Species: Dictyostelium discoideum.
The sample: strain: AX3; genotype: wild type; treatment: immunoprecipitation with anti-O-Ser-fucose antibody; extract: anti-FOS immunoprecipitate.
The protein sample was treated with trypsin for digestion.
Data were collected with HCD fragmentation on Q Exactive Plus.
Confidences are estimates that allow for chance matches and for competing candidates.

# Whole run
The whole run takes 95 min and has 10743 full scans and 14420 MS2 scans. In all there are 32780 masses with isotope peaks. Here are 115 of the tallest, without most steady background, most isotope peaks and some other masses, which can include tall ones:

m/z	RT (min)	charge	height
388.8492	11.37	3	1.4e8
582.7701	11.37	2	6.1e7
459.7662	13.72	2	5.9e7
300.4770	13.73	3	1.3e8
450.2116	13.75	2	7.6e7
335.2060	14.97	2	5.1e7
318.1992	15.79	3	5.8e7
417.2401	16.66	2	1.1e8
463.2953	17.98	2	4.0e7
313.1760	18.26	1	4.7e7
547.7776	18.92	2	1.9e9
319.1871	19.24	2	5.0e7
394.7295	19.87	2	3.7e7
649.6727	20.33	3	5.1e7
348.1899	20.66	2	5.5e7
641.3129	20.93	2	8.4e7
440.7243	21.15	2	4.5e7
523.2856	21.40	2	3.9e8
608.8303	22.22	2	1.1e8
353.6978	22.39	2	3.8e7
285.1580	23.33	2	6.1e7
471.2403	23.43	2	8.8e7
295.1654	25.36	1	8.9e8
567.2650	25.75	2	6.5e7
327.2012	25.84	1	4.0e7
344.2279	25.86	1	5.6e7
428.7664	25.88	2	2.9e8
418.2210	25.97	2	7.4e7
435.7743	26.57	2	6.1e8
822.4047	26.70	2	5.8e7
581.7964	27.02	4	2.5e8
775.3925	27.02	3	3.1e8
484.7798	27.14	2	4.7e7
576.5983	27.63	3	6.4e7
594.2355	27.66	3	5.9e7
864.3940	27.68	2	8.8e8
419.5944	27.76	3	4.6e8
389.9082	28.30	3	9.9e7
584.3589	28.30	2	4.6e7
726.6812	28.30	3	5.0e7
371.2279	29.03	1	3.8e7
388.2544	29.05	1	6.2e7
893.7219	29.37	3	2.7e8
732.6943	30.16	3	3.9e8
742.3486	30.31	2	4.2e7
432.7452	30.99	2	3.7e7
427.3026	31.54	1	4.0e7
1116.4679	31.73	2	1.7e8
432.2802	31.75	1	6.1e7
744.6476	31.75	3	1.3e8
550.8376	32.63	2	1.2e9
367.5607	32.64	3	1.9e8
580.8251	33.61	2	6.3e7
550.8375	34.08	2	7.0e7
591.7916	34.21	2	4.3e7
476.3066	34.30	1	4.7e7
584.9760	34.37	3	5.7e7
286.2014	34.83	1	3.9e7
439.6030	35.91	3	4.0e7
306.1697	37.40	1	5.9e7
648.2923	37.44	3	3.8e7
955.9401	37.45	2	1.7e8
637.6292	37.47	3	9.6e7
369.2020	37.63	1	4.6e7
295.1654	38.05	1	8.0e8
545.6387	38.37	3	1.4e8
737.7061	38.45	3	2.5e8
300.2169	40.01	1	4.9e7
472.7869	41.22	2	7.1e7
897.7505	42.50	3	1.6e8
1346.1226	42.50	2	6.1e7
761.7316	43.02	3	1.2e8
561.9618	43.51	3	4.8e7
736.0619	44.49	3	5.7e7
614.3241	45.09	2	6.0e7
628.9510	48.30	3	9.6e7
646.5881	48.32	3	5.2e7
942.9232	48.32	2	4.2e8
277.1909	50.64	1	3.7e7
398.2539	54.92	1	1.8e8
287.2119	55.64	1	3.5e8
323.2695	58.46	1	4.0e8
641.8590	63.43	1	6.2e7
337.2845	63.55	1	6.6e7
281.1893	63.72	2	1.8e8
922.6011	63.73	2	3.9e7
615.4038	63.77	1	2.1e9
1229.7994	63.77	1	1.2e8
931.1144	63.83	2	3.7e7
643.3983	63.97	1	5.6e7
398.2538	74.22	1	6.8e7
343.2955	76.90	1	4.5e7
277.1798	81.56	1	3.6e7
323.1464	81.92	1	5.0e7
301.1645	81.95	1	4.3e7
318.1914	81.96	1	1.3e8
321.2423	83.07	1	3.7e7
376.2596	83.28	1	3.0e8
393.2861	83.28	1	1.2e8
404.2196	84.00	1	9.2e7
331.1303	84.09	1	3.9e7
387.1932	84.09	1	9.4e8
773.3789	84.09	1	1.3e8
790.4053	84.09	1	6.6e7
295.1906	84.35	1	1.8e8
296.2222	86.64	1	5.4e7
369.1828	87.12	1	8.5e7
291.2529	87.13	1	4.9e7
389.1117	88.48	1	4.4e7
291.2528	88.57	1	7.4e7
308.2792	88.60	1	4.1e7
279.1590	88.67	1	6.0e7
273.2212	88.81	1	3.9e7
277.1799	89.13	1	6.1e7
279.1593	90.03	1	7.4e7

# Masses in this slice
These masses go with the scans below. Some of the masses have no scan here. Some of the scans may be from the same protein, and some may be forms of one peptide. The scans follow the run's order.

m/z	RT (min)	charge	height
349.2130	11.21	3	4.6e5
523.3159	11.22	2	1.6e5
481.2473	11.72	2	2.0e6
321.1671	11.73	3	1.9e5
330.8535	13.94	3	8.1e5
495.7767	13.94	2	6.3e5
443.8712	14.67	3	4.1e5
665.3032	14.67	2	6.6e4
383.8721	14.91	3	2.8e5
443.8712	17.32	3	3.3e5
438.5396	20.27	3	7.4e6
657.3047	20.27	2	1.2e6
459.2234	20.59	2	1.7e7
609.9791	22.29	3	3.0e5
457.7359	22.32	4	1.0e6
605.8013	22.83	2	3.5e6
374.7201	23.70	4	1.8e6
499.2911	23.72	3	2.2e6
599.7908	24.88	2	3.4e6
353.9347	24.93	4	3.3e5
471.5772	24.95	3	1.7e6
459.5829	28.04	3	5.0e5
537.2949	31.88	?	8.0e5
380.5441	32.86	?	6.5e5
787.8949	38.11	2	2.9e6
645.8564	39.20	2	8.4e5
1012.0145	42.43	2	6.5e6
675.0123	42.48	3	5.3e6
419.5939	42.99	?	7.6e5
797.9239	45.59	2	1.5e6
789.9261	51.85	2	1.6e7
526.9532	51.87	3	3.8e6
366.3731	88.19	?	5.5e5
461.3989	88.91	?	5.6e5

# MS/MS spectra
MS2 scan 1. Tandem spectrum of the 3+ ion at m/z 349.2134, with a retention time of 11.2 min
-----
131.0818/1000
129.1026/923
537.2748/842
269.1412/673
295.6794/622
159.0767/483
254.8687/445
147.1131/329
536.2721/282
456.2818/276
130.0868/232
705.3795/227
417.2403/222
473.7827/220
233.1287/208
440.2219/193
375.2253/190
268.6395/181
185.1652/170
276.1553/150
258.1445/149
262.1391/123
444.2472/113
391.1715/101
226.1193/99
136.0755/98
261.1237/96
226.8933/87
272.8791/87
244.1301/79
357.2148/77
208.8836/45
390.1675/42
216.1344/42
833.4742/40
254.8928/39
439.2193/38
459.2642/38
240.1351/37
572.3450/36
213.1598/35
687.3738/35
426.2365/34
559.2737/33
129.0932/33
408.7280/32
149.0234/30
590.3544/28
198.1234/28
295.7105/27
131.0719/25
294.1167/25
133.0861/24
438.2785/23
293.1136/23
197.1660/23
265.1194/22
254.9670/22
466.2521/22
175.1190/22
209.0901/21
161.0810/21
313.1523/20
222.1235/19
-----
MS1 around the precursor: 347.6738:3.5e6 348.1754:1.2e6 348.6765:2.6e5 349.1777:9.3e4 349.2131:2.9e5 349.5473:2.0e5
Assignment: VLKDSKLDK
Probability: 99%
Source protein: Heat shock cognate 70 kDa protein 1 (hspB, P36415) (or a close relative)
Fragment matches: 129.1026 (y1-H2O), 295.6794 (y5^2), 147.1131 (y1), 456.2818 (b4), 130.0868 (y1-NH3), 705.3795 (y6), 417.2403 (y7^2), 473.7827 (y8^2), 375.2253 (y3), 185.1652 (a2), 262.1391 (y2), 444.2472 (internal-LKDS), 244.1301 (y2-H2O), 357.2148 (y3-H2O), 833.4742 (y7), 572.3450 (y5-H2O), 213.1598 (b2), 687.3738 (y6-H2O), 408.7280 (y7-NH3^2), 590.3544 (y5)

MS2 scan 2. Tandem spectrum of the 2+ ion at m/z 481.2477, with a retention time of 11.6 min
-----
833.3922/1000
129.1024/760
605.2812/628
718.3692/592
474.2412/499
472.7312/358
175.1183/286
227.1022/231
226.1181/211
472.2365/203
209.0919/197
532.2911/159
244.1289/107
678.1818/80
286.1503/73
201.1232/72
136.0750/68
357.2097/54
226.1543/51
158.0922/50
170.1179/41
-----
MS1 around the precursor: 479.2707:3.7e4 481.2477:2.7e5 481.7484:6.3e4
Assignment: KDIMGNQR
Probability: 99%
Source protein: Heat shock cognate 70 kDa protein 1 (hspB, P36415) (or a close relative)
Fragment matches: 833.3922 (y7), 605.2812 (y5), 718.3692 (y6), 474.2412 (y4), 472.7312 (precursor-NH3^2), 175.1183 (y1), 227.1022 (b2-NH3), 226.1181 (b2-H2O), 244.1289 (b2), 286.1503 (y2-NH3), 357.2097 (b3), 158.0922 (y1-NH3)

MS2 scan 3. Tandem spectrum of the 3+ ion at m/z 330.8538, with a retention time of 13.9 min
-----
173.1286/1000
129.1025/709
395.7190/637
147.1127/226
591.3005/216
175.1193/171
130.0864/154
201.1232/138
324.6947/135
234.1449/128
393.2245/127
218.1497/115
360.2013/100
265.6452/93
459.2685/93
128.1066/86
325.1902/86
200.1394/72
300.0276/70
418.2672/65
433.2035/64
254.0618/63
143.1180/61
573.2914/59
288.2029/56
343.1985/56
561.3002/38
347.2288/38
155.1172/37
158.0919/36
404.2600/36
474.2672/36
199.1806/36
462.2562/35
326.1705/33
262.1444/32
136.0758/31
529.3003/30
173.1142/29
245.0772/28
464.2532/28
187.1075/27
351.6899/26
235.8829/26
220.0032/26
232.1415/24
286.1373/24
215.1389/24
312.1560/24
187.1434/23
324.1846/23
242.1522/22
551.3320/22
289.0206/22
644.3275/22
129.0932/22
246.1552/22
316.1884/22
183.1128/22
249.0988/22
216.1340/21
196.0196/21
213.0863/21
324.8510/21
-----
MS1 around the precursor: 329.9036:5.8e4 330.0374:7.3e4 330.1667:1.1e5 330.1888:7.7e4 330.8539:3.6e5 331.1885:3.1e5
Assignment: SIAKEDLSK
Probability: 99%
Source protein: Uncharacterized protein (DDB_G0289679, Q54H66)
Fragment matches: 173.1286 (a2), 129.1025 (y1-H2O), 395.7190 (y7^2), 147.1127 (y1), 591.3005 (y5), 130.0864 (y1-NH3), 201.1232 (b2), 234.1449 (y2), 360.2013 (y6^2), 200.1394 (internal-AK), 573.2914 (y5-H2O), 347.2288 (y3), 462.2562 (y4), 529.3003 (b5), 245.0772 (internal-ED), 351.6899 (y6-NH3^2), 644.3275 (b6), 183.1128 (b2-H2O), 216.1340 (y2-H2O), 324.8510 (precursor-H2O^3)

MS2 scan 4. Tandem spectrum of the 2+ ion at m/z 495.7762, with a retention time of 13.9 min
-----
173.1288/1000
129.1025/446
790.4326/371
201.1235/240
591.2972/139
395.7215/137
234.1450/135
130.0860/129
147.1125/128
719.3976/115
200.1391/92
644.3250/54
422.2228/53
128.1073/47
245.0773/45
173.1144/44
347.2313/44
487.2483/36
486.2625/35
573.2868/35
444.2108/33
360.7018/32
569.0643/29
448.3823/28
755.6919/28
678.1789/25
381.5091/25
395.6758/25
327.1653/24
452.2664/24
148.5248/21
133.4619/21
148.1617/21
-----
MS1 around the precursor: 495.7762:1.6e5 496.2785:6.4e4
The same neutral mass as scan 3, in a different charge state and at about the same time. Recurring here: scan 3's b2, b6, y1, y2, y3, y5 and y7^2.
Assignment: SIAKEDLSK
Probability: 99%
Source protein: Uncharacterized protein (DDB_G0289679, Q54H66)
Fragment matches: 173.1288 (a2), 129.1025 (y1-H2O), 790.4326 (y7), 201.1235 (b2), 591.2972 (y5), 395.7215 (y7^2), 234.1450 (y2), 130.0860 (y1-NH3), 147.1125 (y1), 719.3976 (y6), 200.1391 (internal-AK), 644.3250 (b6), 245.0773 (internal-ED), 347.2313 (y3), 573.2868 (y5-H2O), 444.2108 (internal-AKED), 452.2664 (y8^2)

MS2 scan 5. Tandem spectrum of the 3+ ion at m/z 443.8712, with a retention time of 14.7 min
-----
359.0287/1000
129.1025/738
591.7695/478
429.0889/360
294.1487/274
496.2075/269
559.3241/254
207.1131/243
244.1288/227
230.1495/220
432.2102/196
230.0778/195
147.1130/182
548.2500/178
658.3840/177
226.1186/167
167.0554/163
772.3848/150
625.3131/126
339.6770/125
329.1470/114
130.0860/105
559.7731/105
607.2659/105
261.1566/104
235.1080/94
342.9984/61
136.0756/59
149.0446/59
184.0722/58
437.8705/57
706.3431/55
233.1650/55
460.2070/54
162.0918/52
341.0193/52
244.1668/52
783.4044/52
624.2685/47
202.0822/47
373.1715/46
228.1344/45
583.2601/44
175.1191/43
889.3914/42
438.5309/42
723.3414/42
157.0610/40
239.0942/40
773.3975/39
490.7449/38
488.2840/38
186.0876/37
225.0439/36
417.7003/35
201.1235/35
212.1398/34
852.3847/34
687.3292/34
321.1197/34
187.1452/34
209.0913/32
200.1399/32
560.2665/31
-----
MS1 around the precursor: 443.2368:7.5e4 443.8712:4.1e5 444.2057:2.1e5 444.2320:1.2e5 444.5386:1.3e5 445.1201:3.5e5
Assignment: FSDKEVQSDM[+15.9949]K
Probability: 99%
Source protein: Heat shock cognate 70 kDa protein 1 (hspB, P36415)
Fragment matches: 129.1025 (y1-H2O), 591.7695 (y10^2), 294.1487 (y2), 496.2075 (y4), 207.1131 (a2), 230.1495 (y2-CH4SO), 432.2102 (y4-CH4SO), 147.1130 (y1), 548.2500 (y9^2), 130.0860 (y1-NH3), 559.7731 (y10-CH4SO^2), 607.2659 (b5), 235.1080 (b2), 437.8705 (precursor-H2O^3), 706.3431 (b6), 460.2070 (internal-SDKE), 624.2685 (y5), 373.1715 (internal-DKE), 583.2601 (y10-NH3^2), 723.3414 (y6), 490.7449 (y8^2), 417.7003 (b7^2), 852.3847 (y7), 560.2665 (y5-CH4SO)

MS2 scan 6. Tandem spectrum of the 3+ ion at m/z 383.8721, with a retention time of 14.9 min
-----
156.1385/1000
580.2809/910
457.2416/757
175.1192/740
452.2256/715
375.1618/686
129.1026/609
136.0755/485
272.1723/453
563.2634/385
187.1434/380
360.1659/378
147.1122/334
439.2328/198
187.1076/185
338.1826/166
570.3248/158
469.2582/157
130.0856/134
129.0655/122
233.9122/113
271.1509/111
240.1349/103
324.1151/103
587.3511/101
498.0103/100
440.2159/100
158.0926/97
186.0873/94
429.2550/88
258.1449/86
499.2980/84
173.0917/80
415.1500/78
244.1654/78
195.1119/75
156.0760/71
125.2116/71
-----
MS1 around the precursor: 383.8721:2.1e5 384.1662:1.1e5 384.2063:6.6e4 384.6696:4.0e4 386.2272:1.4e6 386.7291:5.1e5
Assignment: KEQALQNYR
Probability: 99%
Source protein: 26S proteasome regulatory subunit 10B (psmC6, Q54PJ1)
Fragment matches: 580.2809 (y4), 457.2416 (b4), 175.1192 (y1), 452.2256 (y3), 136.0755 (Y immonium), 563.2634 (y4-NH3), 439.2328 (b4-H2O), 338.1826 (y2), 570.3248 (b5), 240.1349 (b2-H2O), 440.2159 (b4-NH3), 158.0926 (y1-NH3), 258.1449 (b2)

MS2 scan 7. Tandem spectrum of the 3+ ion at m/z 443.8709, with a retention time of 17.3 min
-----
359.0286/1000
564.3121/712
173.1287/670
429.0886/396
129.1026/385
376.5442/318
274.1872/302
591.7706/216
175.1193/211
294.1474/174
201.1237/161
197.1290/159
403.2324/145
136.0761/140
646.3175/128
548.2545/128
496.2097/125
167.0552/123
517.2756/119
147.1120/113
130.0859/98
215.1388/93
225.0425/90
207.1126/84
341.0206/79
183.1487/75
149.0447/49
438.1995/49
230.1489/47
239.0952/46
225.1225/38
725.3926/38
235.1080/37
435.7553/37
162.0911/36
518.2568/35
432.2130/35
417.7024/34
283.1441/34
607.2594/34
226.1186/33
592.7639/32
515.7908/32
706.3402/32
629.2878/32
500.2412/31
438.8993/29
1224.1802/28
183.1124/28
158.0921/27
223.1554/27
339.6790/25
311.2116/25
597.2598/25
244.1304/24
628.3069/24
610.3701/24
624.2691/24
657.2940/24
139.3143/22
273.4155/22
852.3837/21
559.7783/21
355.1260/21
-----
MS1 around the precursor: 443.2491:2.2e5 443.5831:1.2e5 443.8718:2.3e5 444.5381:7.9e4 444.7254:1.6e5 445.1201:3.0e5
The same precursor as scan 5, but 3 min later. Recurring here: that scan's b7^2, y1, y2, y4, y5, y7, y9^2 and y10^2.
Assignment: FSDKEVQSDM[+15.9949]K
Probability: 99%
Source protein: Heat shock cognate 70 kDa protein 1 (hspB, P36415)
Fragment matches: 129.1026 (y1-H2O), 591.7706 (y10^2), 294.1474 (y2), 548.2545 (y9^2), 496.2097 (y4), 147.1120 (y1), 130.0859 (y1-NH3), 207.1126 (a2), 438.1995 (precursor-NH3^3), 230.1489 (y2-CH4SO), 235.1080 (b2), 432.2130 (y4-CH4SO), 417.7024 (b7^2), 706.3402 (b6), 624.2691 (y5), 852.3837 (y7)

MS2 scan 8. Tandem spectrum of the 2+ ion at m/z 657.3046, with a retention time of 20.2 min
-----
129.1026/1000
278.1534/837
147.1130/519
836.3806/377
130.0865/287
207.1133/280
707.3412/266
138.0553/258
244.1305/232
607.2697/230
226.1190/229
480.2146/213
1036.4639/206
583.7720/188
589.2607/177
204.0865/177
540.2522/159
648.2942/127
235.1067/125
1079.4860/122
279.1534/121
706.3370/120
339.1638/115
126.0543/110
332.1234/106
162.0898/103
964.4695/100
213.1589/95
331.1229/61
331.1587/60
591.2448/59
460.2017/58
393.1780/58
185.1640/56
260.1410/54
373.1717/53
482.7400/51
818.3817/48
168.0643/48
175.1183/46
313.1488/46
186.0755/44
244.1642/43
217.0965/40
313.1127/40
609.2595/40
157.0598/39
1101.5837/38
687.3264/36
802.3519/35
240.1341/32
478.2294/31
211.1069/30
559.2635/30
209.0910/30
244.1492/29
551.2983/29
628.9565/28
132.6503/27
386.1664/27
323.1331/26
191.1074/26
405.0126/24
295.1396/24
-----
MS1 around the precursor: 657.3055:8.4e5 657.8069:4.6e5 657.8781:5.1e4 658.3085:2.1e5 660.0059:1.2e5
Compared with scan 7, the neutral mass is about 16.00 Da lighter. Recurring here: that scan's b2, b6 and y1. Moved by the same mass, divided by the ion's charge: scan 7's y2 to 278.1534, y4 to 480.2146, y7 to 836.3806, y9^2 to 540.2522, y10^2 to 583.7720.
Assignment: FSDKEVQSDMK
Probability: 99%
Source protein: Heat shock cognate 70 kDa protein 1 (hspB, P36415)
Fragment matches: 129.1026 (y1-H2O), 278.1534 (y2), 147.1130 (y1), 836.3806 (y7), 130.0865 (y1-NH3), 207.1133 (a2), 707.3412 (y6), 244.1305 (internal-DK), 607.2697 (b5), 480.2146 (y4), 1036.4639 (b9), 583.7720 (y10^2), 589.2607 (b5-H2O), 540.2522 (y9^2), 648.2942 (precursor-H2O^2), 235.1067 (b2), 1079.4860 (y9), 706.3370 (b6), 332.1234 (b3-H2O), 964.4695 (y8), 331.1229 (internal-QSD), 331.1587 (internal-SDK), 591.2448 (y5-NH3), 460.2017 (internal-SDKE), 393.1780 (y3), 260.1410 (y2-H2O), 373.1717 (internal-DKE), 482.7400 (y8^2), 818.3817 (y7-H2O), 313.1488 (internal-SDK-H2O), 217.0965 (b2-H2O), 313.1127 (internal-QSD-H2O), 478.2294 (b4), 295.1396 (b5-H2O^2)

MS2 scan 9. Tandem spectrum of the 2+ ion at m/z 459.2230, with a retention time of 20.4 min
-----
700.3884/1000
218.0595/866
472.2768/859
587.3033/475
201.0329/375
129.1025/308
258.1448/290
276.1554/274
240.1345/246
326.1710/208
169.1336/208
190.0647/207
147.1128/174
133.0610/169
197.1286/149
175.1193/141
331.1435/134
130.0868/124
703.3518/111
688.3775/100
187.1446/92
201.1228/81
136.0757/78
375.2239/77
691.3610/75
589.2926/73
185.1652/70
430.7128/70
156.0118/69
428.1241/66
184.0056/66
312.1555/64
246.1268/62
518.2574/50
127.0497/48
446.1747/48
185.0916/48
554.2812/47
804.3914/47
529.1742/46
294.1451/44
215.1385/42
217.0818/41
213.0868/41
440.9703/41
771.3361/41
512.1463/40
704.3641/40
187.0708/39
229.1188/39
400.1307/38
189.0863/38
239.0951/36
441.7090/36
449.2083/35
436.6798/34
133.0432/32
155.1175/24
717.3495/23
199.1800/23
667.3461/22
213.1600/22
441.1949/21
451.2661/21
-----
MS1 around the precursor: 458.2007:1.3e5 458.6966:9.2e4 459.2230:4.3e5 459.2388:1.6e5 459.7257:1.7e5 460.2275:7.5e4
Assignment: GC[+57.0215]LDPVEK
Probability: 99%
Source protein: Heat shock cognate 70 kDa protein 1 (hspB, P36415)
Fragment matches: 700.3884 (y6), 218.0595 (b2), 472.2768 (y4), 587.3033 (y5), 129.1025 (y1-H2O), 258.1448 (y2-H2O), 276.1554 (y2), 326.1710 (internal-LDP), 169.1336 (internal-PV-CO), 190.0647 (a2), 147.1128 (y1), 197.1286 (internal-PV), 331.1435 (b3), 130.0868 (y1-NH3), 201.1228 (internal-LD-CO), 375.2239 (y3), 430.7128 (y7^2), 312.1555 (internal-DPV), 446.1747 (b4), 185.0916 (internal-DP-CO), 213.0868 (internal-DP), 771.3361 (b7), 229.1188 (internal-LD), 133.0432 (C(cam) immonium), 441.1949 (internal-DPVE)

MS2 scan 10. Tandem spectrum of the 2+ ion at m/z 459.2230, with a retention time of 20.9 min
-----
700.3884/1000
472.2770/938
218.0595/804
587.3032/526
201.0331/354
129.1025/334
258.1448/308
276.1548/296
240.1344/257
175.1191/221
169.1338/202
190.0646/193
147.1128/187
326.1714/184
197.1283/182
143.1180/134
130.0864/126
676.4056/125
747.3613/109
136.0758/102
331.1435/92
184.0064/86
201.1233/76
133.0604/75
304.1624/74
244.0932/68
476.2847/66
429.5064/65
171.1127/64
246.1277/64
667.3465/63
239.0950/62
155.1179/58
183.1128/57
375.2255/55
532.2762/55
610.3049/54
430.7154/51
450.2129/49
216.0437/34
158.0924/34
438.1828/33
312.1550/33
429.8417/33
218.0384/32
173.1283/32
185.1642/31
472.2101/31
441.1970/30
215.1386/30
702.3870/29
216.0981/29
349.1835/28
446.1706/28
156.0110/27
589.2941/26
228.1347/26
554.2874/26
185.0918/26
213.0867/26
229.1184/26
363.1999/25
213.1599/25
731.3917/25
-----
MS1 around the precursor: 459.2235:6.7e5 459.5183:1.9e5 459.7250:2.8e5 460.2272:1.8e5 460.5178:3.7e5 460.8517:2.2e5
Same precursor as scan 9. Recurring here: that scan's b4, y1, y2, y3, y4, y5, y6 and y7^2.
Assignment: GC[+57.0215]LDPVEK
Probability: 99%
Source protein: Heat shock cognate 70 kDa protein 1 (hspB, P36415)
Fragment matches: 700.3884 (y6), 472.2770 (y4), 218.0595 (b2), 587.3032 (y5), 129.1025 (y1-H2O), 258.1448 (y2-H2O), 276.1548 (y2), 169.1338 (internal-PV-CO), 190.0646 (a2), 147.1128 (y1), 326.1714 (internal-LDP), 197.1283 (internal-PV), 130.0864 (y1-NH3), 331.1435 (b3), 201.1233 (internal-LD-CO), 375.2255 (y3), 430.7154 (y7^2), 312.1550 (internal-DPV), 441.1970 (internal-DPVE), 446.1706 (b4), 185.0918 (internal-DP-CO), 213.0867 (internal-DP), 229.1184 (internal-LD)

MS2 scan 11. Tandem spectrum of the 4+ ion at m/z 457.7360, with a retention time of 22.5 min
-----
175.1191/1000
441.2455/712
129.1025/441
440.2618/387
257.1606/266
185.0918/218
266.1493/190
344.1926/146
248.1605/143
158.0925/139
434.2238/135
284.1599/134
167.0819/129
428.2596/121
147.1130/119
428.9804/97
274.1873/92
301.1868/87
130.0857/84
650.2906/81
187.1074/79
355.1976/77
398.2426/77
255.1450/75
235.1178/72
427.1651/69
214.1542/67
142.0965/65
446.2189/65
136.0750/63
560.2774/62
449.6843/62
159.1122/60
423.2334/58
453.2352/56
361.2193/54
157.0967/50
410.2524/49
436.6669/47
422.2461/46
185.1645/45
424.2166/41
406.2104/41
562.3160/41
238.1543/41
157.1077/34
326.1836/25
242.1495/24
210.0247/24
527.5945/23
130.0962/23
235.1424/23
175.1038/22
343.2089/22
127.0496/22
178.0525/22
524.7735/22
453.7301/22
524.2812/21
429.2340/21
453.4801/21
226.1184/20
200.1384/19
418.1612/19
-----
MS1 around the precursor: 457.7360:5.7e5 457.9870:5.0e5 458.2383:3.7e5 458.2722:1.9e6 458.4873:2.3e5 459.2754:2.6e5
Assignment: DGDKPHIQVEFKGETK
Probability: 90%
Source protein: Heat shock cognate 70 kDa protein 1 (hspB, P36415)
Fragment matches: 129.1025 (y1-H2O), 248.1605 (y2), 434.2238 (y4), 147.1130 (y1), 428.9804 (y15^4), 130.0857 (y1-NH3), 650.2906 (b6), 355.1976 (y6^2), 446.2189 (b8^2), 560.2774 (b10^2), 453.2352 (precursor-H2O^4), 562.3160 (y5), 527.5945 (b14^3), 524.7735 (y9-NH3^2), 453.7301 (precursor-NH3^4+i), 524.2812 (y9-H2O^2), 429.2340 (y15^4+i), 453.4801 (precursor-NH3^4)

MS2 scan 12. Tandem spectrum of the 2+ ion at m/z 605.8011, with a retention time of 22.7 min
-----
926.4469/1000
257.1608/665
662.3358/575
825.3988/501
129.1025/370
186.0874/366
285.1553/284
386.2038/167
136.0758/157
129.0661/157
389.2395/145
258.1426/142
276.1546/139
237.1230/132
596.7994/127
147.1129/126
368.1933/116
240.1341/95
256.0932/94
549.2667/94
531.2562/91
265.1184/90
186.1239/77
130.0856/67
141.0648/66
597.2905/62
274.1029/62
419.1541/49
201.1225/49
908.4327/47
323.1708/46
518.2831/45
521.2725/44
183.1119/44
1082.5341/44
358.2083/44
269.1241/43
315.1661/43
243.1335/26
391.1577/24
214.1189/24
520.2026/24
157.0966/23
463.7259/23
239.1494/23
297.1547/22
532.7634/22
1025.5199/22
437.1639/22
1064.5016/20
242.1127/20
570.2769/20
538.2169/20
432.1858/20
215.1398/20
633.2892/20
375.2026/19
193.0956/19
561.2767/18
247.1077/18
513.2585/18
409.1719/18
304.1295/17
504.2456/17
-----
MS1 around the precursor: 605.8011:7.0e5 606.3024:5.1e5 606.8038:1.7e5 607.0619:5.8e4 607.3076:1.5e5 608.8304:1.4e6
Assignment: AGGVTYGSEIEK
Probability: 99%
Source protein: Uncharacterized protein (DDB_G0289679, Q54H66)
Fragment matches: 926.4469 (y8), 257.1608 (a4), 662.3358 (y6), 825.3988 (y7), 129.1025 (y1-H2O), 186.0874 (b3), 285.1553 (b4), 386.2038 (b5), 136.0758 (Y immonium), 129.0661 (b2), 389.2395 (y3), 258.1426 (y2-H2O), 276.1546 (y2), 237.1230 (internal-TY-CO), 596.7994 (precursor-H2O^2), 147.1129 (y1), 368.1933 (b5-H2O), 256.0932 (internal-GSE-H2O), 549.2667 (b6), 531.2562 (b6-H2O), 265.1184 (internal-TY), 130.0856 (y1-NH3), 597.2905 (precursor-NH3^2), 274.1029 (internal-GSE), 201.1225 (internal-VT), 908.4327 (y8-H2O), 518.2831 (y4), 521.2725 (a6), 183.1119 (internal-VT-H2O), 1082.5341 (y10), 358.2083 (a5), 315.1661 (internal-GGVT), 243.1335 (internal-EI), 214.1189 (internal-GGV), 157.0966 (internal-GV), 463.7259 (y8^2), 532.7634 (y10-H2O^2), 1025.5199 (y9), 437.1639 (internal-YGSE), 1064.5016 (b11), 570.2769 (y11^2), 215.1398 (internal-EI-CO), 561.2767 (y11-H2O^2), 247.1077 (internal-TY-H2O), 513.2585 (y9^2), 409.1719 (internal-TYGS)

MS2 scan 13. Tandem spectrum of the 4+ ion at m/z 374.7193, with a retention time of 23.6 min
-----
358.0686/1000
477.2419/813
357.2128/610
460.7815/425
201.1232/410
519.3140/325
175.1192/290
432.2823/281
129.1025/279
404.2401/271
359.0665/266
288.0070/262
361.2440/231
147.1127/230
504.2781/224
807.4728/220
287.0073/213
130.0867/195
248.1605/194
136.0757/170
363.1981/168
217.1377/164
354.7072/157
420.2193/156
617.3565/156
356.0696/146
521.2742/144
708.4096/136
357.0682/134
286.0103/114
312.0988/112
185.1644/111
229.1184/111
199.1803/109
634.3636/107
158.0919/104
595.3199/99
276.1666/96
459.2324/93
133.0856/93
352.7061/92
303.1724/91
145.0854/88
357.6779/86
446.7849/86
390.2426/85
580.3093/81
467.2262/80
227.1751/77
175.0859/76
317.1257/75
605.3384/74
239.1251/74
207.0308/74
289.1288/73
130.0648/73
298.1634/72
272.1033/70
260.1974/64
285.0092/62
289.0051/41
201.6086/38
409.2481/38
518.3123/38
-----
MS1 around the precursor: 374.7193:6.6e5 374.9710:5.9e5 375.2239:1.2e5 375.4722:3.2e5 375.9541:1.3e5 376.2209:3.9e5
Assignment: KSIHEIVLVGGSTR
Probability: 99%
Source protein: Heat shock cognate 70 kDa protein 1 (hspB, P36415)
Fragment matches: 477.2419 (y5), 460.7815 (b8^2), 175.1192 (y1), 404.2401 (b7^2), 807.4728 (b7), 363.1981 (y3), 354.7072 (b6^2), 420.2193 (y4), 708.4096 (b6), 158.0919 (y1-NH3), 595.3199 (b5), 276.1666 (y2), 459.2324 (y5-H2O), 467.2262 (internal-SIHE), 239.1251 (y5^2), 298.1634 (b5^2), 201.6086 (y4-H2O^2)

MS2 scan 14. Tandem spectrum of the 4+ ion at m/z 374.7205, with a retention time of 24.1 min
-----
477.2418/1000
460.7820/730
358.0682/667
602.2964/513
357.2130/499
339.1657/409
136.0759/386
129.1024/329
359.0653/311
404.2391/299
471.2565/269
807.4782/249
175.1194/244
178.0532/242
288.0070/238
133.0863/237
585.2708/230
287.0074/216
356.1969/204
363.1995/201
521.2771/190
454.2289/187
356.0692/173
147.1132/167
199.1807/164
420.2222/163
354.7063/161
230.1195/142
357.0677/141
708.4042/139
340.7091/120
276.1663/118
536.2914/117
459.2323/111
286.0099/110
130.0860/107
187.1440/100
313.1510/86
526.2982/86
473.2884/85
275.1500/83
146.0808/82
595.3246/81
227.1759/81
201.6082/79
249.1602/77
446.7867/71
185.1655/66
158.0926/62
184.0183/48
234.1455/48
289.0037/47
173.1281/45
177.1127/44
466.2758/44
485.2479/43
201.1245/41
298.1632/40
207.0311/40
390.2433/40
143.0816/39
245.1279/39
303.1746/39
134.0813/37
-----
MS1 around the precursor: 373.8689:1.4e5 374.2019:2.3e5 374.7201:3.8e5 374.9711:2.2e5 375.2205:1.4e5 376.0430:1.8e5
Same precursor as scan 13. Recurring here: that scan's b7, b7^2, b8^2, y1, y2, y3, y4 and y5.
Assignment: KSIHEIVLVGGSTR
Probability: 99%
Source protein: Heat shock cognate 70 kDa protein 1 (hspB, P36415)
Fragment matches: 477.2418 (y5), 460.7820 (b8^2), 404.2391 (b7^2), 807.4782 (b7), 175.1194 (y1), 363.1995 (y3), 420.2222 (y4), 354.7063 (b6^2), 230.1195 (y5-H2O^2), 708.4042 (b6), 276.1663 (y2), 459.2323 (y5-H2O), 595.3246 (b5), 201.6082 (y4-H2O^2), 158.0926 (y1-NH3), 466.2758 (b4), 298.1632 (b5^2)

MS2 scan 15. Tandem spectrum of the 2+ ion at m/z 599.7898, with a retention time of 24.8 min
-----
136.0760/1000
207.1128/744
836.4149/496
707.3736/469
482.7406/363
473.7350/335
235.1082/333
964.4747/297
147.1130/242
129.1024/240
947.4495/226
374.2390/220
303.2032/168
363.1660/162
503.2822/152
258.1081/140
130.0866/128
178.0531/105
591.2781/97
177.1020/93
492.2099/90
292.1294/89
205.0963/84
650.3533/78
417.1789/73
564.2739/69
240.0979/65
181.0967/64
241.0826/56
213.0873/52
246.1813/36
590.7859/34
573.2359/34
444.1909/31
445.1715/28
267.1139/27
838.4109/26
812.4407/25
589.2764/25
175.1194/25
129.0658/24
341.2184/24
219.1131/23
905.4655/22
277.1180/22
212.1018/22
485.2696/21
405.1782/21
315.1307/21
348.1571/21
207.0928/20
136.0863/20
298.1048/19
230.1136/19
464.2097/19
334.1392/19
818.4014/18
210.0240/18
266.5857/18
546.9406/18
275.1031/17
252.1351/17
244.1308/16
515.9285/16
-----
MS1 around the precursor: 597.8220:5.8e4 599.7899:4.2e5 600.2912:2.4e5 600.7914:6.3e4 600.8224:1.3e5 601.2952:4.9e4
Assignment: AYQEGFEAGVK
Probability: 99%
Source protein: Uncharacterized protein (DDB_G0289679, Q54H66)
Fragment matches: 136.0760 (Y immonium), 207.1128 (a2), 836.4149 (y8), 707.3736 (y7), 482.7406 (y9^2), 473.7350 (y9-H2O^2), 235.1082 (b2), 964.4747 (y9), 147.1130 (y1), 129.1024 (y1-H2O), 947.4495 (y9-NH3), 374.2390 (y4), 303.2032 (y3), 363.1660 (b3), 503.2822 (y5), 258.1081 (internal-QE), 130.0866 (y1-NH3), 591.2781 (precursor-NH3^2), 177.1020 (internal-GF-CO), 492.2099 (b4), 292.1294 (internal-YQ), 205.0963 (internal-GF), 650.3533 (y6), 564.2739 (y10^2), 240.0979 (internal-QE-H2O), 246.1813 (y2), 590.7859 (precursor-H2O^2), 129.0658 (internal-AG), 277.1180 (internal-FE), 485.2696 (y5-H2O), 405.1782 (internal-GFEA), 315.1307 (internal-QEG), 348.1571 (internal-FEA), 230.1136 (internal-QE-CO), 334.1392 (internal-EGF), 818.4014 (y8-H2O)

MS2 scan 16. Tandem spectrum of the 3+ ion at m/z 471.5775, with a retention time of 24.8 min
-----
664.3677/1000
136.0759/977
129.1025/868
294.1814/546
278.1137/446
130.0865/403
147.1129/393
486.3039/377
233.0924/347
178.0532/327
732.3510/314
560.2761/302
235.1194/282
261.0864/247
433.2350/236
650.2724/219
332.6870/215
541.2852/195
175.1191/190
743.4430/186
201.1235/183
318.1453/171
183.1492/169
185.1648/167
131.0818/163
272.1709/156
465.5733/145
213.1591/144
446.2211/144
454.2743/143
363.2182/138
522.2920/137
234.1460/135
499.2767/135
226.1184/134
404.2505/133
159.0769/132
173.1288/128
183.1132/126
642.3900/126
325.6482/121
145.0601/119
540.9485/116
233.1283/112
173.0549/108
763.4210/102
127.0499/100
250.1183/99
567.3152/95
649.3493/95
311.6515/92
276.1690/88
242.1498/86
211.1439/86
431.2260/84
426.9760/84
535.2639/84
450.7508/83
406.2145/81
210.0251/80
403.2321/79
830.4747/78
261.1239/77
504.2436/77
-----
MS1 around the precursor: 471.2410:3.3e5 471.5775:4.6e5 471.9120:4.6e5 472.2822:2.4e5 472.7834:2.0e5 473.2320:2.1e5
Compared with scan 11, the neutral mass is about 415.20 Da lighter. Shared peaks include scan 11's b8^2, b10^2 and y1.
Assignment: DGDKPHIQVEFK
Probability: 99%
Source protein: Heat shock cognate 70 kDa protein 1 (hspB, P36415)
Fragment matches: 129.1025 (y1-H2O), 294.1814 (y2), 130.0865 (y1-NH3), 147.1129 (y1), 560.2761 (b10^2), 433.2350 (y11^3), 465.5733 (precursor-H2O^3), 446.2211 (b8^2), 522.2920 (y4), 499.2767 (y8^2), 325.6482 (b6^2), 145.0601 (a2), 173.0549 (b2), 649.3493 (y11^2), 276.1690 (y2-H2O), 450.7508 (y7^2), 504.2436 (internal-QVEF)

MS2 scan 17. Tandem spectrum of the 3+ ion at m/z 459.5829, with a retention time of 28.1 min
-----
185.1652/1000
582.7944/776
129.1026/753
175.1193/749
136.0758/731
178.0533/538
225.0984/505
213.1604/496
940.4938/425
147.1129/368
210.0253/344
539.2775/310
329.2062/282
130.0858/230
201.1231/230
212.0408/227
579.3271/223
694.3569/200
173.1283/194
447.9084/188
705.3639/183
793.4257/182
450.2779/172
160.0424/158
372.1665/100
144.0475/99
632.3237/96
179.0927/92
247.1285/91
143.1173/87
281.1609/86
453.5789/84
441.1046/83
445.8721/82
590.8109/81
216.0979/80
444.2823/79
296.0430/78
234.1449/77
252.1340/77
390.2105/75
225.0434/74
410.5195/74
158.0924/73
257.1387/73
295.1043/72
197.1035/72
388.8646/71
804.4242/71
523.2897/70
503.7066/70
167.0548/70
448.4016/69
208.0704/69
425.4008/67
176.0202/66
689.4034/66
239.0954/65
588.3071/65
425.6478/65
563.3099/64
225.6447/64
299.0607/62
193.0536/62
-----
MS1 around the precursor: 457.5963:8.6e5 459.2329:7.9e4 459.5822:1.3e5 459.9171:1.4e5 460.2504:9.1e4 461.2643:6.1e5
Assignment: LVSHFVDEFKR
Probability: 99%
Source protein: Heat shock cognate 70 kDa protein 1 (hspB, P36415)
Fragment matches: 185.1652 (a2), 582.7944 (y9^2), 175.1193 (y1), 213.1604 (b2), 940.4938 (y7), 539.2775 (y8^2), 579.3271 (y4), 694.3569 (y5), 793.4257 (y6), 450.2779 (y3), 372.1665 (internal-SHF), 632.3237 (y10^2), 281.1609 (y4-H2O^2), 453.5789 (precursor-H2O^3), 158.0924 (y1-NH3), 388.8646 (y9^3), 225.6447 (y3^2)

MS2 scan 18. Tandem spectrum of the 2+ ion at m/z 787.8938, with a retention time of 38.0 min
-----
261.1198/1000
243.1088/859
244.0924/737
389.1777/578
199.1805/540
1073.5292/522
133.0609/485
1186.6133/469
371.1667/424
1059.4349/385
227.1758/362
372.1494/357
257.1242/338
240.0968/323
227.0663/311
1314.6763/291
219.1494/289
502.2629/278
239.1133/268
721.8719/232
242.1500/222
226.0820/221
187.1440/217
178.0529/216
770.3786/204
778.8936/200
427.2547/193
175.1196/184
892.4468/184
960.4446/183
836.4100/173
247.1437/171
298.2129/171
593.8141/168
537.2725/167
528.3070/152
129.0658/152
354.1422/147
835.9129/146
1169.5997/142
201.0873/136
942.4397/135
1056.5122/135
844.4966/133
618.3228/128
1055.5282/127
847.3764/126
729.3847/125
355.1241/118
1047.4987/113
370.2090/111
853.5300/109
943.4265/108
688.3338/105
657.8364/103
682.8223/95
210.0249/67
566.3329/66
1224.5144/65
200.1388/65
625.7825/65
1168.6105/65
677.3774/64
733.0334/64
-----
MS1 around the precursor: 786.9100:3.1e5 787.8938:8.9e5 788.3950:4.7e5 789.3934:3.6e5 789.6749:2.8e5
Assignment: LIAETC[+57.0215]GTNLLQQN
Probability: 99%
Source protein: Uncharacterized protein (DDB_G0289679, Q54H66)
Fragment matches: 261.1198 (y2), 243.1088 (y2-H2O), 244.0924 (y2-NH3), 389.1777 (y3), 199.1805 (a2), 1073.5292 (b10), 133.0609 (y1), 1186.6133 (b11), 371.1667 (y3-H2O), 227.1758 (b2), 372.1494 (y3-NH3), 257.1242 (internal-QQ), 1314.6763 (b12), 502.2629 (y4), 242.1500 (internal-LQ), 778.8936 (precursor-H2O^2), 427.2547 (b4), 960.4446 (b9), 298.2129 (b3), 528.3070 (b5), 201.0873 (internal-AE), 942.4397 (b9-H2O), 1056.5122 (b10-NH3), 1055.5282 (b10-H2O), 729.3847 (y6), 1047.4987 (y9), 370.2090 (internal-LQQ), 943.4265 (b9-NH3), 688.3338 (b6), 1168.6105 (b11-H2O)

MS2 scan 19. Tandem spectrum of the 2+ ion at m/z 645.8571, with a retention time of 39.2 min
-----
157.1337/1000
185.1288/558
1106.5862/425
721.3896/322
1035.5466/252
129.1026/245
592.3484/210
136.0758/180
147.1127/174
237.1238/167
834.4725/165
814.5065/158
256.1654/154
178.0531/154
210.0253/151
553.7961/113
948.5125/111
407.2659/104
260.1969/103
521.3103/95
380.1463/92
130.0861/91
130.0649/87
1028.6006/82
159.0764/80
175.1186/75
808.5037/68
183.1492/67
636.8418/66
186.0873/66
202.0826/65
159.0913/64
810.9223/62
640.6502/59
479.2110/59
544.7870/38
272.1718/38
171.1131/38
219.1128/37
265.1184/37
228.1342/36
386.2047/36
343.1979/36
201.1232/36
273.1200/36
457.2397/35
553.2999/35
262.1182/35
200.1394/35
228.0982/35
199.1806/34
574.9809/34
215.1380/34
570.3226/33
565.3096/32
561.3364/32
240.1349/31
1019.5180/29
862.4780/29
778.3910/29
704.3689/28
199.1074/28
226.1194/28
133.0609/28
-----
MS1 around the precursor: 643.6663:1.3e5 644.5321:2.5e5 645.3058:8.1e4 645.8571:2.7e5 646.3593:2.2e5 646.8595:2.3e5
Assignment: AIASNLEANFLK
Probability: 99%
Source protein: 26S proteasome regulatory subunit 10B (psmC6, Q54PJ1)
Fragment matches: 157.1337 (a2), 185.1288 (b2), 1106.5862 (y10), 721.3896 (y6), 1035.5466 (y9), 129.1026 (y1-H2O), 592.3484 (y5), 147.1127 (y1), 834.4725 (y7), 256.1654 (b3), 553.7961 (y10^2), 948.5125 (y8), 407.2659 (y3), 260.1969 (y2), 521.3103 (y4), 130.0861 (y1-NH3), 159.0764 (internal-AS), 186.0873 (internal-AN), 202.0826 (internal-SN), 544.7870 (y10-H2O^2), 228.1342 (internal-NL), 386.2047 (internal-IASN), 343.1979 (b4), 273.1200 (internal-ASN), 457.2397 (b5), 553.2999 (b6-NH3), 262.1182 (internal-NF), 200.1394 (internal-NL-CO), 570.3226 (b6), 704.3689 (y6-NH3)

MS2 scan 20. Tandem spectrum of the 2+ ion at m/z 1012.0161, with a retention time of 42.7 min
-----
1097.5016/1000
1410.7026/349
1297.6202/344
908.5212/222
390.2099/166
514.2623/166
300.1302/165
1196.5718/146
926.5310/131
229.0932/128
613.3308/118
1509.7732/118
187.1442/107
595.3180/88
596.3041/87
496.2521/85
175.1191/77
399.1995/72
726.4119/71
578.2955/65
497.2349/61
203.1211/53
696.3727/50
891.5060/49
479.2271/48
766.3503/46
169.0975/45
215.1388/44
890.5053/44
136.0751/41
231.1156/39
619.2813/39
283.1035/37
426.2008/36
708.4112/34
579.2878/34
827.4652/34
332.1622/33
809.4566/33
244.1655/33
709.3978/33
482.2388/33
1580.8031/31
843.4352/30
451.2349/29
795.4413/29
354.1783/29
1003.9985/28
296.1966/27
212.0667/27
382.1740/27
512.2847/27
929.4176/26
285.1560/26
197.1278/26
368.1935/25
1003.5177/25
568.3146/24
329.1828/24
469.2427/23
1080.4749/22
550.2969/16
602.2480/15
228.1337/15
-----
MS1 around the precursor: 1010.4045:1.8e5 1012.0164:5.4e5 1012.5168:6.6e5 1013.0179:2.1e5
Assignment: TINNAVITVPAYFNDSQR
Probability: 99%
Source protein: Heat shock cognate 70 kDa protein 1 (hspB, P36415) (or a close relative)
Fragment matches: 1097.5016 (y9), 1410.7026 (y12), 1297.6202 (y11), 908.5212 (b9-H2O), 390.2099 (y3), 514.2623 (b5), 300.1302 (internal-NNA), 1196.5718 (y10), 926.5310 (b9), 229.0932 (internal-NN), 613.3308 (b6), 1509.7732 (y13), 187.1442 (a2), 595.3180 (b6-H2O), 596.3041 (b6-NH3), 496.2521 (b5-H2O), 175.1191 (y1), 399.1995 (internal-NNAV), 726.4119 (b7), 497.2349 (b5-NH3), 479.2271 (internal-PAYF), 766.3503 (y6), 169.0975 (internal-PA), 215.1388 (b2), 136.0751 (Y immonium), 619.2813 (y5), 426.2008 (b4-NH3), 708.4112 (b7-H2O), 827.4652 (b8), 332.1622 (internal-PAY), 809.4566 (b8-H2O), 1580.8031 (y14), 382.1740 (internal-AYF), 929.4176 (y7), 285.1560 (internal-NAV), 197.1278 (b2-H2O), 329.1828 (b3), 1080.4749 (y9-NH3), 602.2480 (y5-NH3), 228.1337 (internal-IN)

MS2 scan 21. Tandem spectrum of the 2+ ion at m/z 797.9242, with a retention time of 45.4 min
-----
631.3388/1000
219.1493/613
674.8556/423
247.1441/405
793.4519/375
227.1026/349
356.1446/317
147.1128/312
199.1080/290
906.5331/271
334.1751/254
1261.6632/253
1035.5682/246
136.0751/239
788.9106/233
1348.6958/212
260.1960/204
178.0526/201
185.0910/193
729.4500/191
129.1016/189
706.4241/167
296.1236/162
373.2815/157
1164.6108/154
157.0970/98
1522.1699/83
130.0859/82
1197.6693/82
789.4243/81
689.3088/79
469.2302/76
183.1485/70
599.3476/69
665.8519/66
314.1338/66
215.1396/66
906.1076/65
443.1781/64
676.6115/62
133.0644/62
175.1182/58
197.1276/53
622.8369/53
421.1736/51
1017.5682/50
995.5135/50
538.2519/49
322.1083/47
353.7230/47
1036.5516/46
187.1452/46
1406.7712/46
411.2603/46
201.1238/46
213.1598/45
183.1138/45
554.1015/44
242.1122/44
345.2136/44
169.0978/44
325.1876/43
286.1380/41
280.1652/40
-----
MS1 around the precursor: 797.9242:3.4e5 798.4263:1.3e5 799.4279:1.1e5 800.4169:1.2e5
Assignment: VFSPEEISSM[+15.9949]VLLK
Probability: 99%
Source protein: Heat shock cognate 70 kDa protein 1 (hspB, P36415)
Fragment matches: 631.3388 (y11^2), 219.1493 (a2), 674.8556 (y12^2), 247.1441 (b2), 793.4519 (y7), 227.1026 (internal-PE), 356.1446 (internal-PEE), 147.1128 (y1), 199.1080 (internal-PE-CO), 906.5331 (y8), 334.1751 (b3), 1261.6632 (y11), 1035.5682 (y9), 788.9106 (precursor-H2O^2), 1348.6958 (y12), 260.1960 (y2), 185.0910 (internal-SP), 729.4500 (y7-CH4SO), 129.1016 (y1-H2O), 706.4241 (y6), 296.1236 (internal-SPE-H2O), 373.2815 (y3), 1164.6108 (y10), 157.0970 (internal-SP-CO), 130.0859 (y1-NH3), 1197.6693 (y11-CH4SO), 789.4243 (precursor-NH3^2), 689.3088 (b6), 469.2302 (internal-PEEI), 665.8519 (y12-H2O^2), 314.1338 (internal-SPE), 443.1781 (internal-SPEE), 622.8369 (y11-NH3^2), 421.1736 (internal-SSM[+15.9949]V), 1017.5682 (y9-H2O), 322.1083 (internal-SSM[+15.9949]), 201.1238 (internal-IS), 213.1598 (internal-VL), 183.1138 (internal-IS-H2O)

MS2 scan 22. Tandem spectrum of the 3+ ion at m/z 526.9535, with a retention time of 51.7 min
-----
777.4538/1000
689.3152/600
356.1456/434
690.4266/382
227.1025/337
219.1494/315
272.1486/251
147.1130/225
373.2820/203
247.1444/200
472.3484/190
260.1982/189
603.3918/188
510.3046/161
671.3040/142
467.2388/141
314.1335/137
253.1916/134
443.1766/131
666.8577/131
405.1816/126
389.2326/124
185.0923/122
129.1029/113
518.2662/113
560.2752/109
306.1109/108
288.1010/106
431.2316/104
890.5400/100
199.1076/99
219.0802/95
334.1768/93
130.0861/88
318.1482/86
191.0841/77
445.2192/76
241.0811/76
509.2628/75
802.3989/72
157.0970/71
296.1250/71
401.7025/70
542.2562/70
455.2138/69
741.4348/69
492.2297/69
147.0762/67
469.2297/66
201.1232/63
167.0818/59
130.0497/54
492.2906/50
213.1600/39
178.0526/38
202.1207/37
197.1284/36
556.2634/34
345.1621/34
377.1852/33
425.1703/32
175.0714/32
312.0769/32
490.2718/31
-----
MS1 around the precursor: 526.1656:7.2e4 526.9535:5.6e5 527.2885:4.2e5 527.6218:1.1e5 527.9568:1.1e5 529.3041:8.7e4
Relative to scan 21, this peptide measures about 16.00 Da lighter. Shared peaks include scan 21's b2, b3, b6, y1, y2 and y3. Moved by the same mass, divided by the ion's charge: that scan's y6 to 690.4266, y7 to 777.4538, y8 to 890.5400, y12^2 to 666.8577.
Assignment: VFSPEEISSMVLLK
Probability: 99%
Source protein: Heat shock cognate 70 kDa protein 1 (hspB, P36415)
Fragment matches: 777.4538 (y7), 689.3152 (b6), 356.1456 (internal-PEE), 690.4266 (y6), 227.1025 (internal-PE), 219.1494 (a2), 147.1130 (y1), 373.2820 (y3), 247.1444 (b2), 472.3484 (y4), 260.1982 (y2), 603.3918 (y5), 671.3040 (b6-H2O), 314.1335 (internal-SPE), 443.1766 (internal-SPEE), 666.8577 (y12^2), 405.1816 (internal-SSMV), 389.2326 (y7^2), 185.0923 (internal-SP), 129.1029 (y1-H2O), 560.2752 (b5), 306.1109 (internal-SSM), 288.1010 (internal-SSM-H2O), 431.2316 (b4), 890.5400 (y8), 199.1076 (internal-PE-CO), 219.0802 (internal-SM), 334.1768 (b3), 130.0861 (y1-NH3), 318.1482 (internal-SMV), 191.0841 (internal-SM-CO), 802.3989 (b7), 157.0970 (internal-SP-CO), 296.1250 (internal-SPE-H2O), 542.2562 (b5-H2O), 147.0762 (internal-SS-CO), 469.2297 (internal-PEEI), 201.1232 (internal-IS), 167.0818 (internal-SP-H2O), 213.1600 (internal-VL), 556.2634 (internal-PEEIS), 175.0714 (internal-SS)

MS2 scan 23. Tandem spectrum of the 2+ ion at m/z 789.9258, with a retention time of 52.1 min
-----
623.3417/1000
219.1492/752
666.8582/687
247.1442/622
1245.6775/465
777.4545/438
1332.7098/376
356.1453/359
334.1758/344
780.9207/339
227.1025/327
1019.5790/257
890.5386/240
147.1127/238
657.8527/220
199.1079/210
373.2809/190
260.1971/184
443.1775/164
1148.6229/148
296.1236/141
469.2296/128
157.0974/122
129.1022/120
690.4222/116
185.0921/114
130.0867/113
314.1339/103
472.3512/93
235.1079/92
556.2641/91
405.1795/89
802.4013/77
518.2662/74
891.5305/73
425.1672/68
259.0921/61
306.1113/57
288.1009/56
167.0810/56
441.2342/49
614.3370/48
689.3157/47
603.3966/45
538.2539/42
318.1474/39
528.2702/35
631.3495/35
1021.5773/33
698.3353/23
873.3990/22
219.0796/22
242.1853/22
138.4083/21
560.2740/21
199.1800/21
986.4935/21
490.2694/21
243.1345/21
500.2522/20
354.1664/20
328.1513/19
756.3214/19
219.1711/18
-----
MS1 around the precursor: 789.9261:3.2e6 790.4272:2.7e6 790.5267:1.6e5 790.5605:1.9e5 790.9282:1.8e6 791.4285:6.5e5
The same neutral mass as scan 22, in a different charge state and at about the same time. Shared peaks include scan 22's y2, y3, y4, y5, y6, y7, y8 and y12^2.
Assignment: VFSPEEISSMVLLK
Probability: 99%
Source protein: Heat shock cognate 70 kDa protein 1 (hspB, P36415)
Fragment matches: 623.3417 (y11^2), 219.1492 (a2), 666.8582 (y12^2), 247.1442 (b2), 1245.6775 (y11), 777.4545 (y7), 1332.7098 (y12), 356.1453 (internal-PEE), 334.1758 (b3), 780.9207 (precursor-H2O^2), 227.1025 (internal-PE), 1019.5790 (y9), 890.5386 (y8), 147.1127 (y1), 657.8527 (y12-H2O^2), 199.1079 (internal-PE-CO), 373.2809 (y3), 260.1971 (y2), 443.1775 (internal-SPEE), 1148.6229 (y10), 296.1236 (internal-SPE-H2O), 469.2296 (internal-PEEI), 157.0974 (internal-SP-CO), 129.1022 (y1-H2O), 690.4222 (y6), 185.0921 (internal-SP), 130.0867 (y1-NH3), 314.1339 (internal-SPE), 472.3512 (y4), 235.1079 (internal-FS), 556.2641 (internal-PEEIS), 405.1795 (internal-SSMV), 802.4013 (b7), 259.0921 (internal-EE), 306.1113 (internal-SSM), 288.1009 (internal-SSM-H2O), 167.0810 (internal-SP-H2O), 614.3370 (y11-H2O^2), 689.3157 (b6), 603.3966 (y5), 318.1474 (internal-SMV), 219.0796 (internal-SM), 242.1853 (y2-H2O), 560.2740 (b5), 243.1345 (internal-EI)

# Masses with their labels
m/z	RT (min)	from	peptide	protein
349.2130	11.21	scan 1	VLKDSKLDK	hspB (or a close relative)
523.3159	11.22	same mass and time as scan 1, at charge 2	VLKDSKLDK	hspB (or a close relative)
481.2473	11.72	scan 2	KDIMGNQR	hspB (or a close relative)
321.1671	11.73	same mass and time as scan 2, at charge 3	KDIMGNQR	hspB (or a close relative)
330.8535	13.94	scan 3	SIAKEDLSK	Uncharacterized protein (Q54H66)
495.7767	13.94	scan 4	SIAKEDLSK	Uncharacterized protein (Q54H66)
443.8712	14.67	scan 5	FSDKEVQSDM[+15.9949]K	hspB
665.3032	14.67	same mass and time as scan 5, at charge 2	FSDKEVQSDM[+15.9949]K	hspB
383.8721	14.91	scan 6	KEQALQNYR	psmC6
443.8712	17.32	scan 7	FSDKEVQSDM[+15.9949]K	hspB
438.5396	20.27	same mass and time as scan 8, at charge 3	FSDKEVQSDMK	hspB
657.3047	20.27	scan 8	FSDKEVQSDMK	hspB
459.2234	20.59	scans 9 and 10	GC[+57.0215]LDPVEK	hspB
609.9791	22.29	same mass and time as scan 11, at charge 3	DGDKPHIQVEFKGETK	hspB
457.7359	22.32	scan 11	DGDKPHIQVEFKGETK	hspB
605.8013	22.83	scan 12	AGGVTYGSEIEK	Uncharacterized protein (Q54H66)
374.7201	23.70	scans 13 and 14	KSIHEIVLVGGSTR	hspB
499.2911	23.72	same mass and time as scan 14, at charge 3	KSIHEIVLVGGSTR	hspB
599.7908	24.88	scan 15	AYQEGFEAGVK	Uncharacterized protein (Q54H66)
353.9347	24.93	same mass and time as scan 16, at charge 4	DGDKPHIQVEFK	hspB
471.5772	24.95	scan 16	DGDKPHIQVEFK	hspB
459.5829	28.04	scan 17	LVSHFVDEFKR	hspB
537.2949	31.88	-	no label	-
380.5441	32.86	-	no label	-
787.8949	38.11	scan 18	LIAETC[+57.0215]GTNLLQQN	Uncharacterized protein (Q54H66)
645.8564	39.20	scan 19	AIASNLEANFLK	psmC6
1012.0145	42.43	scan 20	TINNAVITVPAYFNDSQR	hspB (or a close relative)
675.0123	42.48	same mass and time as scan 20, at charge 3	TINNAVITVPAYFNDSQR	hspB (or a close relative)
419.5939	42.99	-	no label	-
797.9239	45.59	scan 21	VFSPEEISSM[+15.9949]VLLK	hspB
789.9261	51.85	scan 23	VFSPEEISSMVLLK	hspB
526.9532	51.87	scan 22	VFSPEEISSMVLLK	hspB
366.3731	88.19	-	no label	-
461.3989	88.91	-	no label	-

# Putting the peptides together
- Scans 1, 2, 5, 7, 8, 9, 10, 11, 13, 14, 16, 17, 20, 21, 22 and 23: 10 peptides of Heat shock cognate 70 kDa protein 1 (hspB, P36415). These scans cover residues 75-85, 95-124, 136-153, 235-245, 249-256 and 310-340 of its 640 residues. 3 of the peptides could also come from a close relative.
- Scans 3, 4, 12, 15 and 18: 4 peptides of Uncharacterized protein (DDB_G0289679, Q54H66). These scans cover residues 33-41, 54-64 and 70-95 of its 95 residues.
- Scans 6 and 19: 2 peptides of 26S proteasome regulatory subunit 10B (psmC6, Q54PJ1). These scans cover residues 8-16 and 190-201 of its 393 residues.